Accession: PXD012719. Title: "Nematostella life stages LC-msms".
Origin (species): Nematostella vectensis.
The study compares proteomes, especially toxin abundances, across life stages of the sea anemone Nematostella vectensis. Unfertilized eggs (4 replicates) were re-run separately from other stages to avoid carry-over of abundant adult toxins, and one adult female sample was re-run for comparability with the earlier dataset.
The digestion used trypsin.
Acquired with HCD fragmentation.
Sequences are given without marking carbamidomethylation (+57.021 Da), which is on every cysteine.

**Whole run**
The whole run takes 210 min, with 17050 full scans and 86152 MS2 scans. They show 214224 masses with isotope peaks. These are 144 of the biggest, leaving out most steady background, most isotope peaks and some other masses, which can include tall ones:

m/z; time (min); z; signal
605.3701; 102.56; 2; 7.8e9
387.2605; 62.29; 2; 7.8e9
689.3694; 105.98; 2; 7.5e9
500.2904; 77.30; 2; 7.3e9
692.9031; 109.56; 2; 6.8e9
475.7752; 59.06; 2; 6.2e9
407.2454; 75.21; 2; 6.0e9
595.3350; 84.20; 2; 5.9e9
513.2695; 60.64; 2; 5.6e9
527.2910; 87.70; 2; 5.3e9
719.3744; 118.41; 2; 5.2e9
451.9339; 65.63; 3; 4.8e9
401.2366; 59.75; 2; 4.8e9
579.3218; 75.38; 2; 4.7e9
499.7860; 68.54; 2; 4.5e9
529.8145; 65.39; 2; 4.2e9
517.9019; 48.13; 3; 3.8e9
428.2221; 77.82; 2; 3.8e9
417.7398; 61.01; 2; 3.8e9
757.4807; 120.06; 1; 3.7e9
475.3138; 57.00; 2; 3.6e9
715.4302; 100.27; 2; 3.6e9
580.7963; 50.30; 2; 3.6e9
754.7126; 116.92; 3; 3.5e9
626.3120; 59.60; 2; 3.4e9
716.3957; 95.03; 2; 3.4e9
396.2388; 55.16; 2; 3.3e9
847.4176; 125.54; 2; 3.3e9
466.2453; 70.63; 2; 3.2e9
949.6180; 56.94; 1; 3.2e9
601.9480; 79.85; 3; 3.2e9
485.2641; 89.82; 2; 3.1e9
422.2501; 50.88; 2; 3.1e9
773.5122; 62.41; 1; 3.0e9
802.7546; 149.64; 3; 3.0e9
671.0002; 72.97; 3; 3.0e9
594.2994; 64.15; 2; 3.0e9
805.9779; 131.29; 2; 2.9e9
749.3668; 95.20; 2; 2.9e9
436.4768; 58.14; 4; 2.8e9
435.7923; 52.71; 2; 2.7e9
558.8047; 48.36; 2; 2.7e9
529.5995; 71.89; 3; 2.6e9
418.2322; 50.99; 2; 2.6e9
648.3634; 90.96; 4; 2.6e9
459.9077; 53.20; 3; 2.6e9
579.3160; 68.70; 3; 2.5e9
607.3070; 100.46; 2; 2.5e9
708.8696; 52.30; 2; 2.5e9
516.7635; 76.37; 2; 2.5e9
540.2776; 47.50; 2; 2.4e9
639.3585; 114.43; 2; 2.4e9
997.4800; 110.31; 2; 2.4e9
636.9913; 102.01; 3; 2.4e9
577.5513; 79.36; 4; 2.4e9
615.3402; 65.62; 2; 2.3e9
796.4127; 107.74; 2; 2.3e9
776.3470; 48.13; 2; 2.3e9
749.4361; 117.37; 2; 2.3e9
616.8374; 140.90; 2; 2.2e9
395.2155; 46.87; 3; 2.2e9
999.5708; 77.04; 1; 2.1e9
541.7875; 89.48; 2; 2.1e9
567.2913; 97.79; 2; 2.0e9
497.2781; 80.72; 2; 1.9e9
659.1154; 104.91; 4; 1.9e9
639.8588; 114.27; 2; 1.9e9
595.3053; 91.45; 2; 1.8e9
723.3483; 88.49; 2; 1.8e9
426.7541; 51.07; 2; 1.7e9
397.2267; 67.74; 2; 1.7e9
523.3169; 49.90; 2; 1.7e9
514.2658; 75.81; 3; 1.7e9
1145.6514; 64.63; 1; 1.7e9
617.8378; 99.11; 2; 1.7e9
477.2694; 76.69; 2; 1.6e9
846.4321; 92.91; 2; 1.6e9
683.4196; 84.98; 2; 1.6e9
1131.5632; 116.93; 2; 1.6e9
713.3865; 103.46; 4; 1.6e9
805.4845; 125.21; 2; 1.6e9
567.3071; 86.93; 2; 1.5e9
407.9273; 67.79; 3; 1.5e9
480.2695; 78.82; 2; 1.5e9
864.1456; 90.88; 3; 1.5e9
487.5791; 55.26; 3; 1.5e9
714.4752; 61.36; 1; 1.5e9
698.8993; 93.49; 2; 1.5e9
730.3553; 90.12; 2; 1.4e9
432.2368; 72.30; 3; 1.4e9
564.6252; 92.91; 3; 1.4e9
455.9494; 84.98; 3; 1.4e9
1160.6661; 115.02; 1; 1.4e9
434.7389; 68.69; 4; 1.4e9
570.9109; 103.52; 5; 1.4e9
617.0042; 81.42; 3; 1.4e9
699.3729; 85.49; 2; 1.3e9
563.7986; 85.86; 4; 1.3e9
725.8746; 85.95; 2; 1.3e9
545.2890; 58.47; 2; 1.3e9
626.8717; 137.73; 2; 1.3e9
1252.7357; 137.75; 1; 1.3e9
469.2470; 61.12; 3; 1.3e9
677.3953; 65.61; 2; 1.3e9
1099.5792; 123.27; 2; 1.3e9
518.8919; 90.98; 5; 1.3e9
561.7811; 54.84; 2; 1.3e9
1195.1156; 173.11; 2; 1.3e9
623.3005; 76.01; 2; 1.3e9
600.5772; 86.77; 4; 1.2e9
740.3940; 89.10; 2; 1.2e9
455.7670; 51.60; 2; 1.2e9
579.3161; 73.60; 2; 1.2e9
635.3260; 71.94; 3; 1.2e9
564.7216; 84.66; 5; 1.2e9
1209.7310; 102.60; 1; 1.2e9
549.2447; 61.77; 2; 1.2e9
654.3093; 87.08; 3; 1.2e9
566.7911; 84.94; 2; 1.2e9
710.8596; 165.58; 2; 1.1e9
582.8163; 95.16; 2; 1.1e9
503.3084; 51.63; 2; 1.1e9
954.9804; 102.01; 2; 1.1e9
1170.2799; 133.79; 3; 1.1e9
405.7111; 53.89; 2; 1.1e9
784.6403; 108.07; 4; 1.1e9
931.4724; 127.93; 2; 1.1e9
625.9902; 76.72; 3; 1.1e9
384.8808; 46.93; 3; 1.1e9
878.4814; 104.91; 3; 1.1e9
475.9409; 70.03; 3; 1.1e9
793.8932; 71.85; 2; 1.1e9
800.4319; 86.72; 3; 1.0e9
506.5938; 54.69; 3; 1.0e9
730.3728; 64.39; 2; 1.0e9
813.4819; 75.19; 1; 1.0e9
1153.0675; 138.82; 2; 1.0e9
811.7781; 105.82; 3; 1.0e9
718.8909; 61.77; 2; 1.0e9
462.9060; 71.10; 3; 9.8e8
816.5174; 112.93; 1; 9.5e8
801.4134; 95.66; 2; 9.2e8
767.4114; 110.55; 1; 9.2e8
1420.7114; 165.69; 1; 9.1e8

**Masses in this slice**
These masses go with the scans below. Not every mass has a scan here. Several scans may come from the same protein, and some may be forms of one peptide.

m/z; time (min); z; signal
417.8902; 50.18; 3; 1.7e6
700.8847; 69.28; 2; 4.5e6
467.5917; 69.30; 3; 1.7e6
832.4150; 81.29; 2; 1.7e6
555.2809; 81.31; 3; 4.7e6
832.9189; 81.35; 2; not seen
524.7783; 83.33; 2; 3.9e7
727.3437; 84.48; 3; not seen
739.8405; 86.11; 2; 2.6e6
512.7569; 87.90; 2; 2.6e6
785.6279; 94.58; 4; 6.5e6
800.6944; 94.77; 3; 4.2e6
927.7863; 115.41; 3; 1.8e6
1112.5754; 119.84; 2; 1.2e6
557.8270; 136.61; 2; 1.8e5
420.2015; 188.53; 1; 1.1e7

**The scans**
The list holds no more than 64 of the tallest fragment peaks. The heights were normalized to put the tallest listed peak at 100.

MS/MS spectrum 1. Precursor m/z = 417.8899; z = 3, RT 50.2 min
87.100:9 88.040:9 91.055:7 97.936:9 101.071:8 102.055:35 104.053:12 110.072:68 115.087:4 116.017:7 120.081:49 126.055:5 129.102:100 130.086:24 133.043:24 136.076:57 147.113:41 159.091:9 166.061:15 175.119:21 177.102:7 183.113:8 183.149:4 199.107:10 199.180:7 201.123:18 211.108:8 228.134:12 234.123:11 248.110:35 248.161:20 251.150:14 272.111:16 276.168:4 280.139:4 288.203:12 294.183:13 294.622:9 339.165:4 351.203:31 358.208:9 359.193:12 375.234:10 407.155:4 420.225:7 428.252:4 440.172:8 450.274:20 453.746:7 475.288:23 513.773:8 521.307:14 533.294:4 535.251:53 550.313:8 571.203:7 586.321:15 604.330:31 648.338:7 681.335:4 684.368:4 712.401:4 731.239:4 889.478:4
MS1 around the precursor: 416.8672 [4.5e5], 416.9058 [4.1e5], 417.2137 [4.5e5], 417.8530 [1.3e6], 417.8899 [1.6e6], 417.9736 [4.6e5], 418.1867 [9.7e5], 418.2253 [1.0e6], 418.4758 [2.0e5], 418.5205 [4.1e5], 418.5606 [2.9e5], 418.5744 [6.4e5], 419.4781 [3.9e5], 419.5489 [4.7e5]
Assigned peaks: {"147.11": "y1 +K", "248.16": "y2 +T", "475.29": "y4 +VQ", "604.33": "y5 +E", "420.23": "b4", "535.25": "b5 +D", "648.34": "b6 +I", "129.10": "y1-H2O", "130.09": "y1-NH3", "358.21": "y3-H2O", "359.19": "y3-NH3", "586.32": "y5-H2O", "183.11": "b2-NH3", "120.08": "b3-H2O++", "407.16": "int(AGYD)", "88.04": "D immonium", "101.07": "Q immonium", "102.06": "E immonium", "136.08": "Y immonium"}
Candidates: {"KAGYDIEVQTK": "99%"}
Source protein: Band 7 domain-containing protein (NEMVEDRAFT_v1g160746, A7RMZ4)

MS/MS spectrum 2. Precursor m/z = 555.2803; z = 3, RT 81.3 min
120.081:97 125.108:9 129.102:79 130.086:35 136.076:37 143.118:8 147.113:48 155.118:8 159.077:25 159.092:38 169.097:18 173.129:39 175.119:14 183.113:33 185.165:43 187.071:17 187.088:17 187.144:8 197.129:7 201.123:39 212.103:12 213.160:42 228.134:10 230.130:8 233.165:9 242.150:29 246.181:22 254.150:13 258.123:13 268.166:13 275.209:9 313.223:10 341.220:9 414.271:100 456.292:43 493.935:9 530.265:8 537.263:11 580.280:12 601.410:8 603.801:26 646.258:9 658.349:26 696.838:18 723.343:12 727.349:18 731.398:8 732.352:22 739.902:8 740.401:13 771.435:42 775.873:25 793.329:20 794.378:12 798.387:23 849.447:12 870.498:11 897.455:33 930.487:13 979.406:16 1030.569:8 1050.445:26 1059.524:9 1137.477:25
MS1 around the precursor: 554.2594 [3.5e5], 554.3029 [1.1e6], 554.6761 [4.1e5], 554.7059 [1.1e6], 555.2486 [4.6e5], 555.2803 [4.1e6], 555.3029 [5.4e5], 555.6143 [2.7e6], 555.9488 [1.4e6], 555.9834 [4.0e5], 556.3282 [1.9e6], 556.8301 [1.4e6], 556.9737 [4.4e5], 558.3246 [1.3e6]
Assigned peaks: {"147.11": "y1 +K", "246.18": "y2 +V", "414.27": "y4 +PA", "1059.52": "y10", "530.27": "y10++", "603.80": "y11++ +F", "696.84": "y12++ +W", "732.35": "y13++ +A", "775.87": "y14++ +S", "201.12": "b2 +LS", "129.10": "y1-H2O", "130.09": "y1-NH3", "183.11": "b2-H2O", "254.15": "b3-H2O", "173.13": "a2", "159.08": "int(SA)", "169.10": "int(PA)", "230.13": "int(AW-CO)", "258.12": "int(AW)", "268.17": "int(PAV)", "120.08": "F immonium", "159.09": "W immonium"}
Candidates: {"LSAWFGGMREDPAVK": "99%"}
Source protein: Glutathione S-transferase omega (NEMVEDRAFT_v1g202412, A7RUN2)

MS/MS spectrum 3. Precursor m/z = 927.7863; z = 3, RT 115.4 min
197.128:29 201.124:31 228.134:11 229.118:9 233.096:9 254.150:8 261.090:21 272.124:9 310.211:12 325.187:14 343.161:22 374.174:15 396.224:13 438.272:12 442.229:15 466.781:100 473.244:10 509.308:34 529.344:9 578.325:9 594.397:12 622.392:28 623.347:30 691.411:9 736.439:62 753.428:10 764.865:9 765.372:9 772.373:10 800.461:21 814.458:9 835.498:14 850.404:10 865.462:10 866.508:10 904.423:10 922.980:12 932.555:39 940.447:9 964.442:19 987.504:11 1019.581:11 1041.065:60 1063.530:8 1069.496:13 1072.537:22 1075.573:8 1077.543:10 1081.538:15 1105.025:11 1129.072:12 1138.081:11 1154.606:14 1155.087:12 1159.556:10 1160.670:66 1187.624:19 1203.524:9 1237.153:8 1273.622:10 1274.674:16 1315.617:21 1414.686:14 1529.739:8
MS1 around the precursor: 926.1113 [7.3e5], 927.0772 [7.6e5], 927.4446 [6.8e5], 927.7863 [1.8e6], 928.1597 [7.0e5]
Assigned peaks: {"529.34": "y5", "753.43": "y7 +SH", "866.51": "y8 +I", "904.42": "y15++", "1069.50": "y19++", "1105.03": "y20++ +A", "261.09": "b2 +EM", "374.17": "b3 +I", "473.24": "b4 +V", "325.19": "y6-NH3++", "233.10": "a2"}
Candidates: {"EMIVVATSAANNCMYCVISHGALLR selected as M+1": "90%"}
Source protein: Carboxymuconolactone decarboxylase-like domain-containing protein (NEMVEDRAFT_v1g247625, A7SVC5)

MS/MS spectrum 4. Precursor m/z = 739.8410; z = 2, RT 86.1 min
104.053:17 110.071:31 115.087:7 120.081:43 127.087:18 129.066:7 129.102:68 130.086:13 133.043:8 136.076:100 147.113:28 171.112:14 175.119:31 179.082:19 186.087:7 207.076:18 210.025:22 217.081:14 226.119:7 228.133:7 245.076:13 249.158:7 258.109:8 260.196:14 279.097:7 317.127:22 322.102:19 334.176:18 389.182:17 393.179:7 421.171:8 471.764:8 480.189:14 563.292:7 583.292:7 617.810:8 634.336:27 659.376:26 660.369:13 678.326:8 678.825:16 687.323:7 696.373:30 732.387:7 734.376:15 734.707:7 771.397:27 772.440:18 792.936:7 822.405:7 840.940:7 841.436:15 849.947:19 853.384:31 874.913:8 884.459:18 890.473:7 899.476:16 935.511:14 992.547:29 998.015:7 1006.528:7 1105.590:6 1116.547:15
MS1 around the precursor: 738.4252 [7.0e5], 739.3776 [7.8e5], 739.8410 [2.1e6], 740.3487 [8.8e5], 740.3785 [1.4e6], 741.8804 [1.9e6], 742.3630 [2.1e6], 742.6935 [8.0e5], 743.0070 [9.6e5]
Assigned peaks: {"175.12": "y1 +R", "563.29": "y5", "634.34": "y6 +A", "771.40": "y7 +H", "884.46": "y8 +L", "245.08": "b2 +DE", "217.08": "a2", "334.18": "int(GYL)", "389.18": "int(LGMS)", "104.05": "M immonium", "110.07": "H immonium", "136.08": "Y immonium"}
Candidates: {"DEEGYLHALGMSR selected as M+1": "80%", "other": "20%"}
Source protein: Band 7 domain-containing protein (NEMVEDRAFT_v1g160746, A7RMZ4), if the peptide is right

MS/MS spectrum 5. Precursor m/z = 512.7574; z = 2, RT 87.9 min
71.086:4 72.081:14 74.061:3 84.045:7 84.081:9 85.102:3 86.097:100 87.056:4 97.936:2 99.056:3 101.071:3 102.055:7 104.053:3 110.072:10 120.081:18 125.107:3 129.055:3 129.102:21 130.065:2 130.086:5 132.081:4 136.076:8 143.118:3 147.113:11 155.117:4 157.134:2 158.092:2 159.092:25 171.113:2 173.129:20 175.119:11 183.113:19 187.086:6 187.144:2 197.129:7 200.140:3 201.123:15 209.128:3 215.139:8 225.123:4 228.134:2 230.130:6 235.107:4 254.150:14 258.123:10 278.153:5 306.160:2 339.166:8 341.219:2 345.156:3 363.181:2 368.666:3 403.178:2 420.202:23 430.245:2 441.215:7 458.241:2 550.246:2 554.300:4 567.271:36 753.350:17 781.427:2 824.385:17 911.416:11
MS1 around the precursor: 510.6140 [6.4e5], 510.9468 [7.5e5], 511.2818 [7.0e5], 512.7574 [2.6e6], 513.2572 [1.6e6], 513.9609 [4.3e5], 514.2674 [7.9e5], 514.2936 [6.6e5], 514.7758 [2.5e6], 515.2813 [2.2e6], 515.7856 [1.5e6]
Assigned peaks: {"175.12": "y1 +R", "306.16": "y2 +M", "363.18": "y3 +G", "420.20": "y4 +G", "567.27": "y5 +F", "753.35": "y6 +W", "824.39": "y7 +A", "911.42": "y8 +S", "201.12": "b2 +LS", "458.24": "b4 +AW", "158.09": "y1-NH3", "403.18": "y4-NH3", "550.25": "y5-NH3", "368.67": "y6-NH3++", "183.11": "b2-H2O", "254.15": "b3-H2O", "173.13": "a2", "430.25": "a4", "230.13": "int(AW-CO)", "258.12": "int(AW)", "345.16": "int(SAW)", "86.10": "L/I immonium", "104.05": "M immonium", "120.08": "F immonium", "159.09": "W immonium"}
Candidates: {"LSAWFGGMR": "99%"}
Source protein: Glutathione S-transferase omega (NEMVEDRAFT_v1g202412, A7RUN2)

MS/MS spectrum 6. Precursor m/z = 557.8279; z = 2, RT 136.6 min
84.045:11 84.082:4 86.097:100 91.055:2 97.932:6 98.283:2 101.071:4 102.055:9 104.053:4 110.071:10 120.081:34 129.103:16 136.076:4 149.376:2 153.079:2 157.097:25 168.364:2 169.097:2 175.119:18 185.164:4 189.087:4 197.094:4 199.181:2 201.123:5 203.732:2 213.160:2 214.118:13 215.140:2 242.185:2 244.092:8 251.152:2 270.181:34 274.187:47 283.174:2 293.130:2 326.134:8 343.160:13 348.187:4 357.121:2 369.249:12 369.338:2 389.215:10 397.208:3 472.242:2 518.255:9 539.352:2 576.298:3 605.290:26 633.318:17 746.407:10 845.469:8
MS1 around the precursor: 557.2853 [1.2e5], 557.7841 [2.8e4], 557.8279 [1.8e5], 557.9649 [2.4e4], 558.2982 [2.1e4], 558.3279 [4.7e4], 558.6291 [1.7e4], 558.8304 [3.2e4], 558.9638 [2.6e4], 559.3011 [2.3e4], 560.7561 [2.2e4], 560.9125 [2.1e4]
Assigned peaks: {"348.19": "y4", "576.30": "y6 +LD", "633.32": "y7 +G", "746.41": "y8 +L", "845.47": "y9 +V", "157.10": "b1 +(carb)-I", "270.18": "b2 +L", "369.25": "b3 +V", "539.35": "b5 +LG", "129.10": "a1", "242.19": "a2", "185.16": "int(LV-CO)", "213.16": "int(LV)", "343.16": "int(GLDG)", "84.08": "K-NH3 immonium", "86.10": "L/I immonium"}
Candidates: {"(carb)-ILVLGLDGSGK": "90%"}
Source protein: Uncharacterized protein (NEMVEDRAFT_v1g231967, A7RLK5)

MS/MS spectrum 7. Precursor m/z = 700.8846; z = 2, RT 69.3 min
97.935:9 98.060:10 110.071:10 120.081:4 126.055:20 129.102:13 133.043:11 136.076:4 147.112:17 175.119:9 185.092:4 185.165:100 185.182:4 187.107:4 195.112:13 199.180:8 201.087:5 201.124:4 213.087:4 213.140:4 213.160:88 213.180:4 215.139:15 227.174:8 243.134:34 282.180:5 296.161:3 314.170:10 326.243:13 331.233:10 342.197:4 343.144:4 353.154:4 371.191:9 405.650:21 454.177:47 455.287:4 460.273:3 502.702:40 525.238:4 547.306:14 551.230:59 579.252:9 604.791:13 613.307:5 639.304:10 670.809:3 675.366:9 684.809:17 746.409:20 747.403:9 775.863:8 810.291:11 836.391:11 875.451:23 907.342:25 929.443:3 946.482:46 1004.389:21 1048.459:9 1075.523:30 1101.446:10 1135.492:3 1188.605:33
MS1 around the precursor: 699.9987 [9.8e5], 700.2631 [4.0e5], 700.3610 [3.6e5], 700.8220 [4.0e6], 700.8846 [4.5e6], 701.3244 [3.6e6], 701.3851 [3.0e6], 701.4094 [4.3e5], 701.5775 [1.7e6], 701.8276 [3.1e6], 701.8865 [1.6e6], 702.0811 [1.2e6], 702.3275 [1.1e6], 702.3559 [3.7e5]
Assigned peaks: {"147.11": "y1 +K", "331.23": "y3 +AI", "460.27": "y4 +E", "547.31": "y5 +S", "675.37": "y6 +Q", "746.41": "y7 +A", "875.45": "y8 +E", "946.48": "y9 +A", "1075.52": "y10 +E", "1188.61": "y11 +L", "213.16": "b2 +VI", "326.24": "b3 +L", "455.29": "b4 +E", "129.10": "y1-H2O", "185.17": "a2", "199.18": "int(IL-CO)", "201.09": "int(EA)", "215.14": "int(LE-CO)", "227.17": "int(IL)", "243.13": "int(LE)", "296.16": "int(LEA-H2O)", "314.17": "int(LEA)"}
Candidates: {"VILEAEAQSEAIK": "99%"}
Source protein: Band 7 domain-containing protein (NEMVEDRAFT_v1g160746, A7RMZ4)

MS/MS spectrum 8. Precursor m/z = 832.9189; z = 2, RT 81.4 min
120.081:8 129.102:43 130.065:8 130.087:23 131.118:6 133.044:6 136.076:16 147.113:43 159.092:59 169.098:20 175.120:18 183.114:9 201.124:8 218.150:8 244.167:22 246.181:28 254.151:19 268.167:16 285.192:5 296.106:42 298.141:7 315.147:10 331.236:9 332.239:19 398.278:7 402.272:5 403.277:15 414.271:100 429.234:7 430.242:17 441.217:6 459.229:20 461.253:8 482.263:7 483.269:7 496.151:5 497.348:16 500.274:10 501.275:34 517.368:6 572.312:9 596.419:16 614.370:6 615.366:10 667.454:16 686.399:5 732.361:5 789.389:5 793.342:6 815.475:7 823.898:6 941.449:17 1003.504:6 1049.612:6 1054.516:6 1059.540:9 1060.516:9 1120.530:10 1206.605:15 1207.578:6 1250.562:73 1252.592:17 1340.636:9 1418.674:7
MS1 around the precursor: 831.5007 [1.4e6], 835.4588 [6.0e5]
Assigned peaks: {"147.11": "y1 +K", "246.18": "y2 +V", "414.27": "y4 +PA", "1206.61": "y11", "732.36": "y13++ +AW", "201.12": "b2 +LS", "1250.56": "b11", "129.10": "y1-H2O", "130.09": "y1-NH3", "183.11": "b2-H2O", "254.15": "b3-H2O", "244.17": "a3", "823.90": "parent-NH3++", "169.10": "int(PA)", "268.17": "int(PAV)", "120.08": "F immonium", "159.09": "W immonium"}
Candidates: {"LSAWFGGMREDPAVK selected as M+1": "90%"}
Source protein: Glutathione S-transferase omega (NEMVEDRAFT_v1g202412, A7RUN2)

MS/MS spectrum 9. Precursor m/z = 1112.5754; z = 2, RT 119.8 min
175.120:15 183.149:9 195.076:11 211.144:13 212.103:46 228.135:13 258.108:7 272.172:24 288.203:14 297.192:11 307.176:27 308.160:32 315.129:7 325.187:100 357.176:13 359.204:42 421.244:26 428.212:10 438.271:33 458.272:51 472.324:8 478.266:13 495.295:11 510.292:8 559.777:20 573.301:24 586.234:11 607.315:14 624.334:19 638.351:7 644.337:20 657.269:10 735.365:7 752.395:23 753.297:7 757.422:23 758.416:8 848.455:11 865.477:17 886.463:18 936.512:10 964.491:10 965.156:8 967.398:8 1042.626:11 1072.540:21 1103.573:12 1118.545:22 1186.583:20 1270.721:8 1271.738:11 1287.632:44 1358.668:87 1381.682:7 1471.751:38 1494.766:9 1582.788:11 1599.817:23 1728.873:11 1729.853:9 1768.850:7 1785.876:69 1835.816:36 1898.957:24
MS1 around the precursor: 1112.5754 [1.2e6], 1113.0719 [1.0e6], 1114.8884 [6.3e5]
Assigned peaks: {"175.12": "y1 +R", "272.17": "y2 +P", "359.20": "y3 +S", "458.27": "y4 +V", "573.30": "y5 +D", "644.34": "y6 +A", "757.42": "y7 +L", "886.46": "y8 +E", "1072.54": "y9 +W", "1186.58": "y10 +N", "1287.63": "y11 +T", "1358.67": "y12 +A", "1471.75": "y13 +I", "1599.82": "y14 +Q", "1785.88": "y16 +GE", "1898.96": "y17 +L", "212.10": "b2 +NP", "325.19": "b3 +L", "438.27": "b4 +L", "495.30": "b5 +G", "624.33": "b6 +E", "752.40": "b7 +Q", "865.48": "b8 +I", "936.51": "b9 +A", "1582.79": "y14-NH3", "1768.85": "y16-NH3", "195.08": "b2-NH3", "307.18": "b3-H2O", "308.16": "b3-NH3", "421.24": "b4-NH3", "478.27": "b5-NH3", "607.32": "b6-NH3", "735.37": "b7-NH3", "848.46": "b8-NH3", "297.19": "a3", "183.15": "int(PL-CO)", "211.14": "int(PL)", "258.11": "int(EQ)", "315.13": "int(GEQ)", "428.21": "int(LGEQ)", "510.29": "int(PLLGE)", "638.35": "int(PLLGEQ)"}
Candidates: {"NPLLGEQIATNWELADVSPR selected as M+1": "99%"}
Source protein: Carboxymuconolactone decarboxylase-like domain-containing protein (NEMVEDRAFT_v1g247625, A7SVC5)

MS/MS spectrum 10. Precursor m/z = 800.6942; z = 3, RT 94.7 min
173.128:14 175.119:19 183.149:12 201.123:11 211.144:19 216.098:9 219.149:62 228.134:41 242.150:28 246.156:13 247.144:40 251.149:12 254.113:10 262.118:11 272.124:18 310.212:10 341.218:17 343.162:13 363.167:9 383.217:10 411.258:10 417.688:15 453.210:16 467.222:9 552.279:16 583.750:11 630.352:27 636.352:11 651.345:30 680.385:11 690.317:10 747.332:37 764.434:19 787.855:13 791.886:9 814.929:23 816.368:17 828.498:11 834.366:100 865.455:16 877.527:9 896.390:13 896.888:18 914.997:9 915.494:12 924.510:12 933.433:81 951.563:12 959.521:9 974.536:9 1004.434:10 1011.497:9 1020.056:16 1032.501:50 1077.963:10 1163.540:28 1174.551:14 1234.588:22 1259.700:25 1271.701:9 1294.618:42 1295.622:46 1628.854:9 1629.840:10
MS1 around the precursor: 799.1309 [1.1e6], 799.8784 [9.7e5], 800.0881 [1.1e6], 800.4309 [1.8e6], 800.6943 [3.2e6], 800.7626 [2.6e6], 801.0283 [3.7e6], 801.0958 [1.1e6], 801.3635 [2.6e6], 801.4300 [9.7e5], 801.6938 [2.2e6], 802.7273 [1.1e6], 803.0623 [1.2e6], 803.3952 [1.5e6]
Assigned peaks: {"175.12": "y1 +R", "246.16": "y2 +A", "383.22": "y3 +H", "690.32": "y5 +CF", "747.33": "y6 +G", "834.37": "y7 +S", "417.69": "y7++", "933.43": "y8 +V", "467.22": "y8++", "1032.50": "y9 +V", "1163.54": "y10 +M", "1234.59": "y11 +A", "787.86": "y14++ +PNE", "816.37": "y15++ +G", "896.39": "y16++ +C", "247.14": "b2 +VF", "1077.96": "b19++", "219.15": "a2", "216.10": "int(NT)", "262.12": "int(FN)", "363.17": "int(FNT)", "896.89": "y16++ isotope"}
Candidates: {"VFFNTCGPNEAMVVSGCFHAR": "99%"}
Source protein: Band 7 domain-containing protein (NEMVEDRAFT_v1g160746, A7RMZ4)

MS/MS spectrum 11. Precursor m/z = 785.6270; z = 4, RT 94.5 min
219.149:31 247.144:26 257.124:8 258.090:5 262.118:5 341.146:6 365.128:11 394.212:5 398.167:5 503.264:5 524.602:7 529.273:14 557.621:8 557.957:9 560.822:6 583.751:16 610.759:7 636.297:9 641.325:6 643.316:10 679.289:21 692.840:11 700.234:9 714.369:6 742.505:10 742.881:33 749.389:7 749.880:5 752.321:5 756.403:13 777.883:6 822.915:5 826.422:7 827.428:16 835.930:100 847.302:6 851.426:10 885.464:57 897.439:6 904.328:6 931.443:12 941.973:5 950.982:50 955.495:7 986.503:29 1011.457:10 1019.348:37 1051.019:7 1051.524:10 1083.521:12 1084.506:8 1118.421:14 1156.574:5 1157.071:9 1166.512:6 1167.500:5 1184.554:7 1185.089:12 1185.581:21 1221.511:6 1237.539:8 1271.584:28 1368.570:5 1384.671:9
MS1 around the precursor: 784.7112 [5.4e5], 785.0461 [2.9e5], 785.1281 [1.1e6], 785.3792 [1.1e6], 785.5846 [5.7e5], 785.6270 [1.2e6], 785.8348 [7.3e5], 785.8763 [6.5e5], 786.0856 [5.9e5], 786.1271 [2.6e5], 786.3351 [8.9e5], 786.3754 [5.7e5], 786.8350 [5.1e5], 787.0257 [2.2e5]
Assigned peaks: {"560.82": "y11++", "714.37": "y13++ +CF", "742.88": "y14++ +G", "524.60": "y15+++ +S", "835.93": "y16++ +V", "557.62": "y16+++", "885.46": "y17++ +V", "950.98": "y18++ +M", "986.50": "y19++ +A", "1051.02": "y20++ +E", "1156.57": "y22++ +PN", "1185.09": "y23++ +G", "247.14": "b2 +VF", "394.21": "b3 +F", "1237.54": "b11", "1368.57": "b12 +M", "777.88": "y15-NH3++", "941.97": "y18-H2O++", "219.15": "a2", "262.12": "int(FN)", "341.15": "int(PNE)", "365.13": "int(GCF)", "398.17": "int(GPNE)", "557.96": "y16+++ isotope", "1051.52": "y20++ isotope", "1157.07": "y22++ isotope", "1185.58": "y23++ isotope"}
Candidates: {"VFFNTCGPNEAMVVSGCFHARPALVSGGR selected as M+2": "90%"}
Source protein: Band 7 domain-containing protein (NEMVEDRAFT_v1g160746, A7RMZ4)

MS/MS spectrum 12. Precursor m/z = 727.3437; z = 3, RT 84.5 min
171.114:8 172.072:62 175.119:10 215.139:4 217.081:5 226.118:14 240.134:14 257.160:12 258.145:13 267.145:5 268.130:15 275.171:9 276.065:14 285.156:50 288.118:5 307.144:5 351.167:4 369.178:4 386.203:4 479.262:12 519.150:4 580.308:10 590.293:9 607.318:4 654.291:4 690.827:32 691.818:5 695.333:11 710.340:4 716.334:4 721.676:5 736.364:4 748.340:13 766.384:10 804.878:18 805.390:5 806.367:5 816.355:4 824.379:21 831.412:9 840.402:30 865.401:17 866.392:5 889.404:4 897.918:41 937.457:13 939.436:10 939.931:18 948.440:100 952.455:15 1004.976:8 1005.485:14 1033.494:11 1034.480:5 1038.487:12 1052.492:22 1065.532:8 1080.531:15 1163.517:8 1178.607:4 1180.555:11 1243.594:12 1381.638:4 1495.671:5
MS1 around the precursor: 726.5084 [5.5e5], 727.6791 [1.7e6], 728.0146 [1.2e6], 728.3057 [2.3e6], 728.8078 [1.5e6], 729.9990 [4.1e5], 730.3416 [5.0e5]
Assigned peaks: {"275.17": "y2 +QK", "479.26": "y4 +GF", "240.13": "y4++", "607.32": "y5 +Q", "736.36": "y6 +E", "865.40": "y7 +E", "1080.53": "y9 +SK", "1243.59": "y10 +Y", "690.83": "y11++ +H", "1495.67": "y12 +D", "748.34": "y12++", "804.88": "y13++ +I", "840.40": "y14++ +A", "897.92": "y15++ +D", "948.44": "y16++ +T", "1004.98": "y17++ +L", "1033.49": "y18++ +G", "172.07": "b2 +NG", "285.16": "b3 +L", "386.20": "b4 +T", "258.15": "y2-NH3", "590.29": "y5-NH3", "889.40": "y15-NH3++", "939.44": "y16-H2O++", "939.93": "y16-NH3++", "267.15": "b3-H2O", "268.13": "b3-NH3", "369.18": "b4-NH3", "257.16": "a3", "721.68": "parent-NH3+++", "171.11": "int(GL)", "215.14": "int(LT)", "217.08": "int(TD)", "288.12": "int(TDA)", "1005.49": "y17++ isotope"}
Candidates: {"NGLTDAIDHYSKEEQGFQK": "99%"}
Source protein: Tetraspanin (NEMVEDRAFT_v1g237418, A7SPQ7)
Another precursor seems to contribute: DCQDIEDLYER, charge 2, m/z 728.31; its peaks: y1 175.12, b2 276.07, b4 519.15, y4 580.31, y5 695.33, y6 824.38, y7 937.46, y8 1052.49, y9 1180.56

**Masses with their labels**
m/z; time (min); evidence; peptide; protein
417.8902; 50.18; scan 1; KAGYDIEVQTK; Band 7 domain-containing protein (A7RMZ4)
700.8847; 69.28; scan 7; VILEAEAQSEAIK; Band 7 domain-containing protein (A7RMZ4)
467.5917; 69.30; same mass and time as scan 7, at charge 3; VILEAEAQSEAIK; Band 7 domain-containing protein (A7RMZ4)
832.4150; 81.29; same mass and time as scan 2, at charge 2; LSAWFGGMREDPAVK; Glutathione S-transferase omega (A7RUN2)
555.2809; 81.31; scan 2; LSAWFGGMREDPAVK; Glutathione S-transferase omega (A7RUN2)
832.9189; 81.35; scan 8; LSAWFGGMREDPAVK selected as M+1; Glutathione S-transferase omega (A7RUN2)
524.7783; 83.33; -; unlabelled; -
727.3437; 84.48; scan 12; NGLTDAIDHYSKEEQGFQK; Tetraspanin (A7SPQ7)
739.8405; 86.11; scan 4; DEEGYLHALGMSR selected as M+1 (uncertain); Band 7 domain-containing protein (A7RMZ4), if the peptide is right
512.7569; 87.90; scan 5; LSAWFGGMR; Glutathione S-transferase omega (A7RUN2)
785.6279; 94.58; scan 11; VFFNTCGPNEAMVVSGCFHARPALVSGGR selected as M+2; Band 7 domain-containing protein (A7RMZ4)
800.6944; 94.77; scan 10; VFFNTCGPNEAMVVSGCFHAR; Band 7 domain-containing protein (A7RMZ4)
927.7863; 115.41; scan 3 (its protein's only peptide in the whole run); EMIVVATSAANNCMYCVISHGALLR selected as M+1; Carboxymuconolactone decarboxylase-like domain-containing protein (A7SVC5) (rests on one peptide)
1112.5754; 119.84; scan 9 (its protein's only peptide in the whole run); NPLLGEQIATNWELADVSPR selected as M+1; Carboxymuconolactone decarboxylase-like domain-containing protein (A7SVC5) (rests on one peptide)
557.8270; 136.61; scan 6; (carb)-ILVLGLDGSGK; Uncharacterized protein (A7RLK5)
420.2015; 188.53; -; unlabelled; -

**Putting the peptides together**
- Scans 1, 7, 10 and 11: 4 peptides of Band 7 domain-containing protein (NEMVEDRAFT_v1g160746, A7RMZ4). These scans cover residues 2-30, 222-232 and 307-319 of its 428 residues. Scan 4 may belong here too.
- Scans 2, 5 and 8: 2 peptides of Glutathione S-transferase omega (NEMVEDRAFT_v1g202412, A7RUN2). These scans cover residues 196-210 of its 235 residues.
- Scans 3 and 9: 2 peptides of Carboxymuconolactone decarboxylase-like domain-containing protein (NEMVEDRAFT_v1g247625, A7SVC5). These scans cover residues 112-136 and 141-160 of its 235 residues.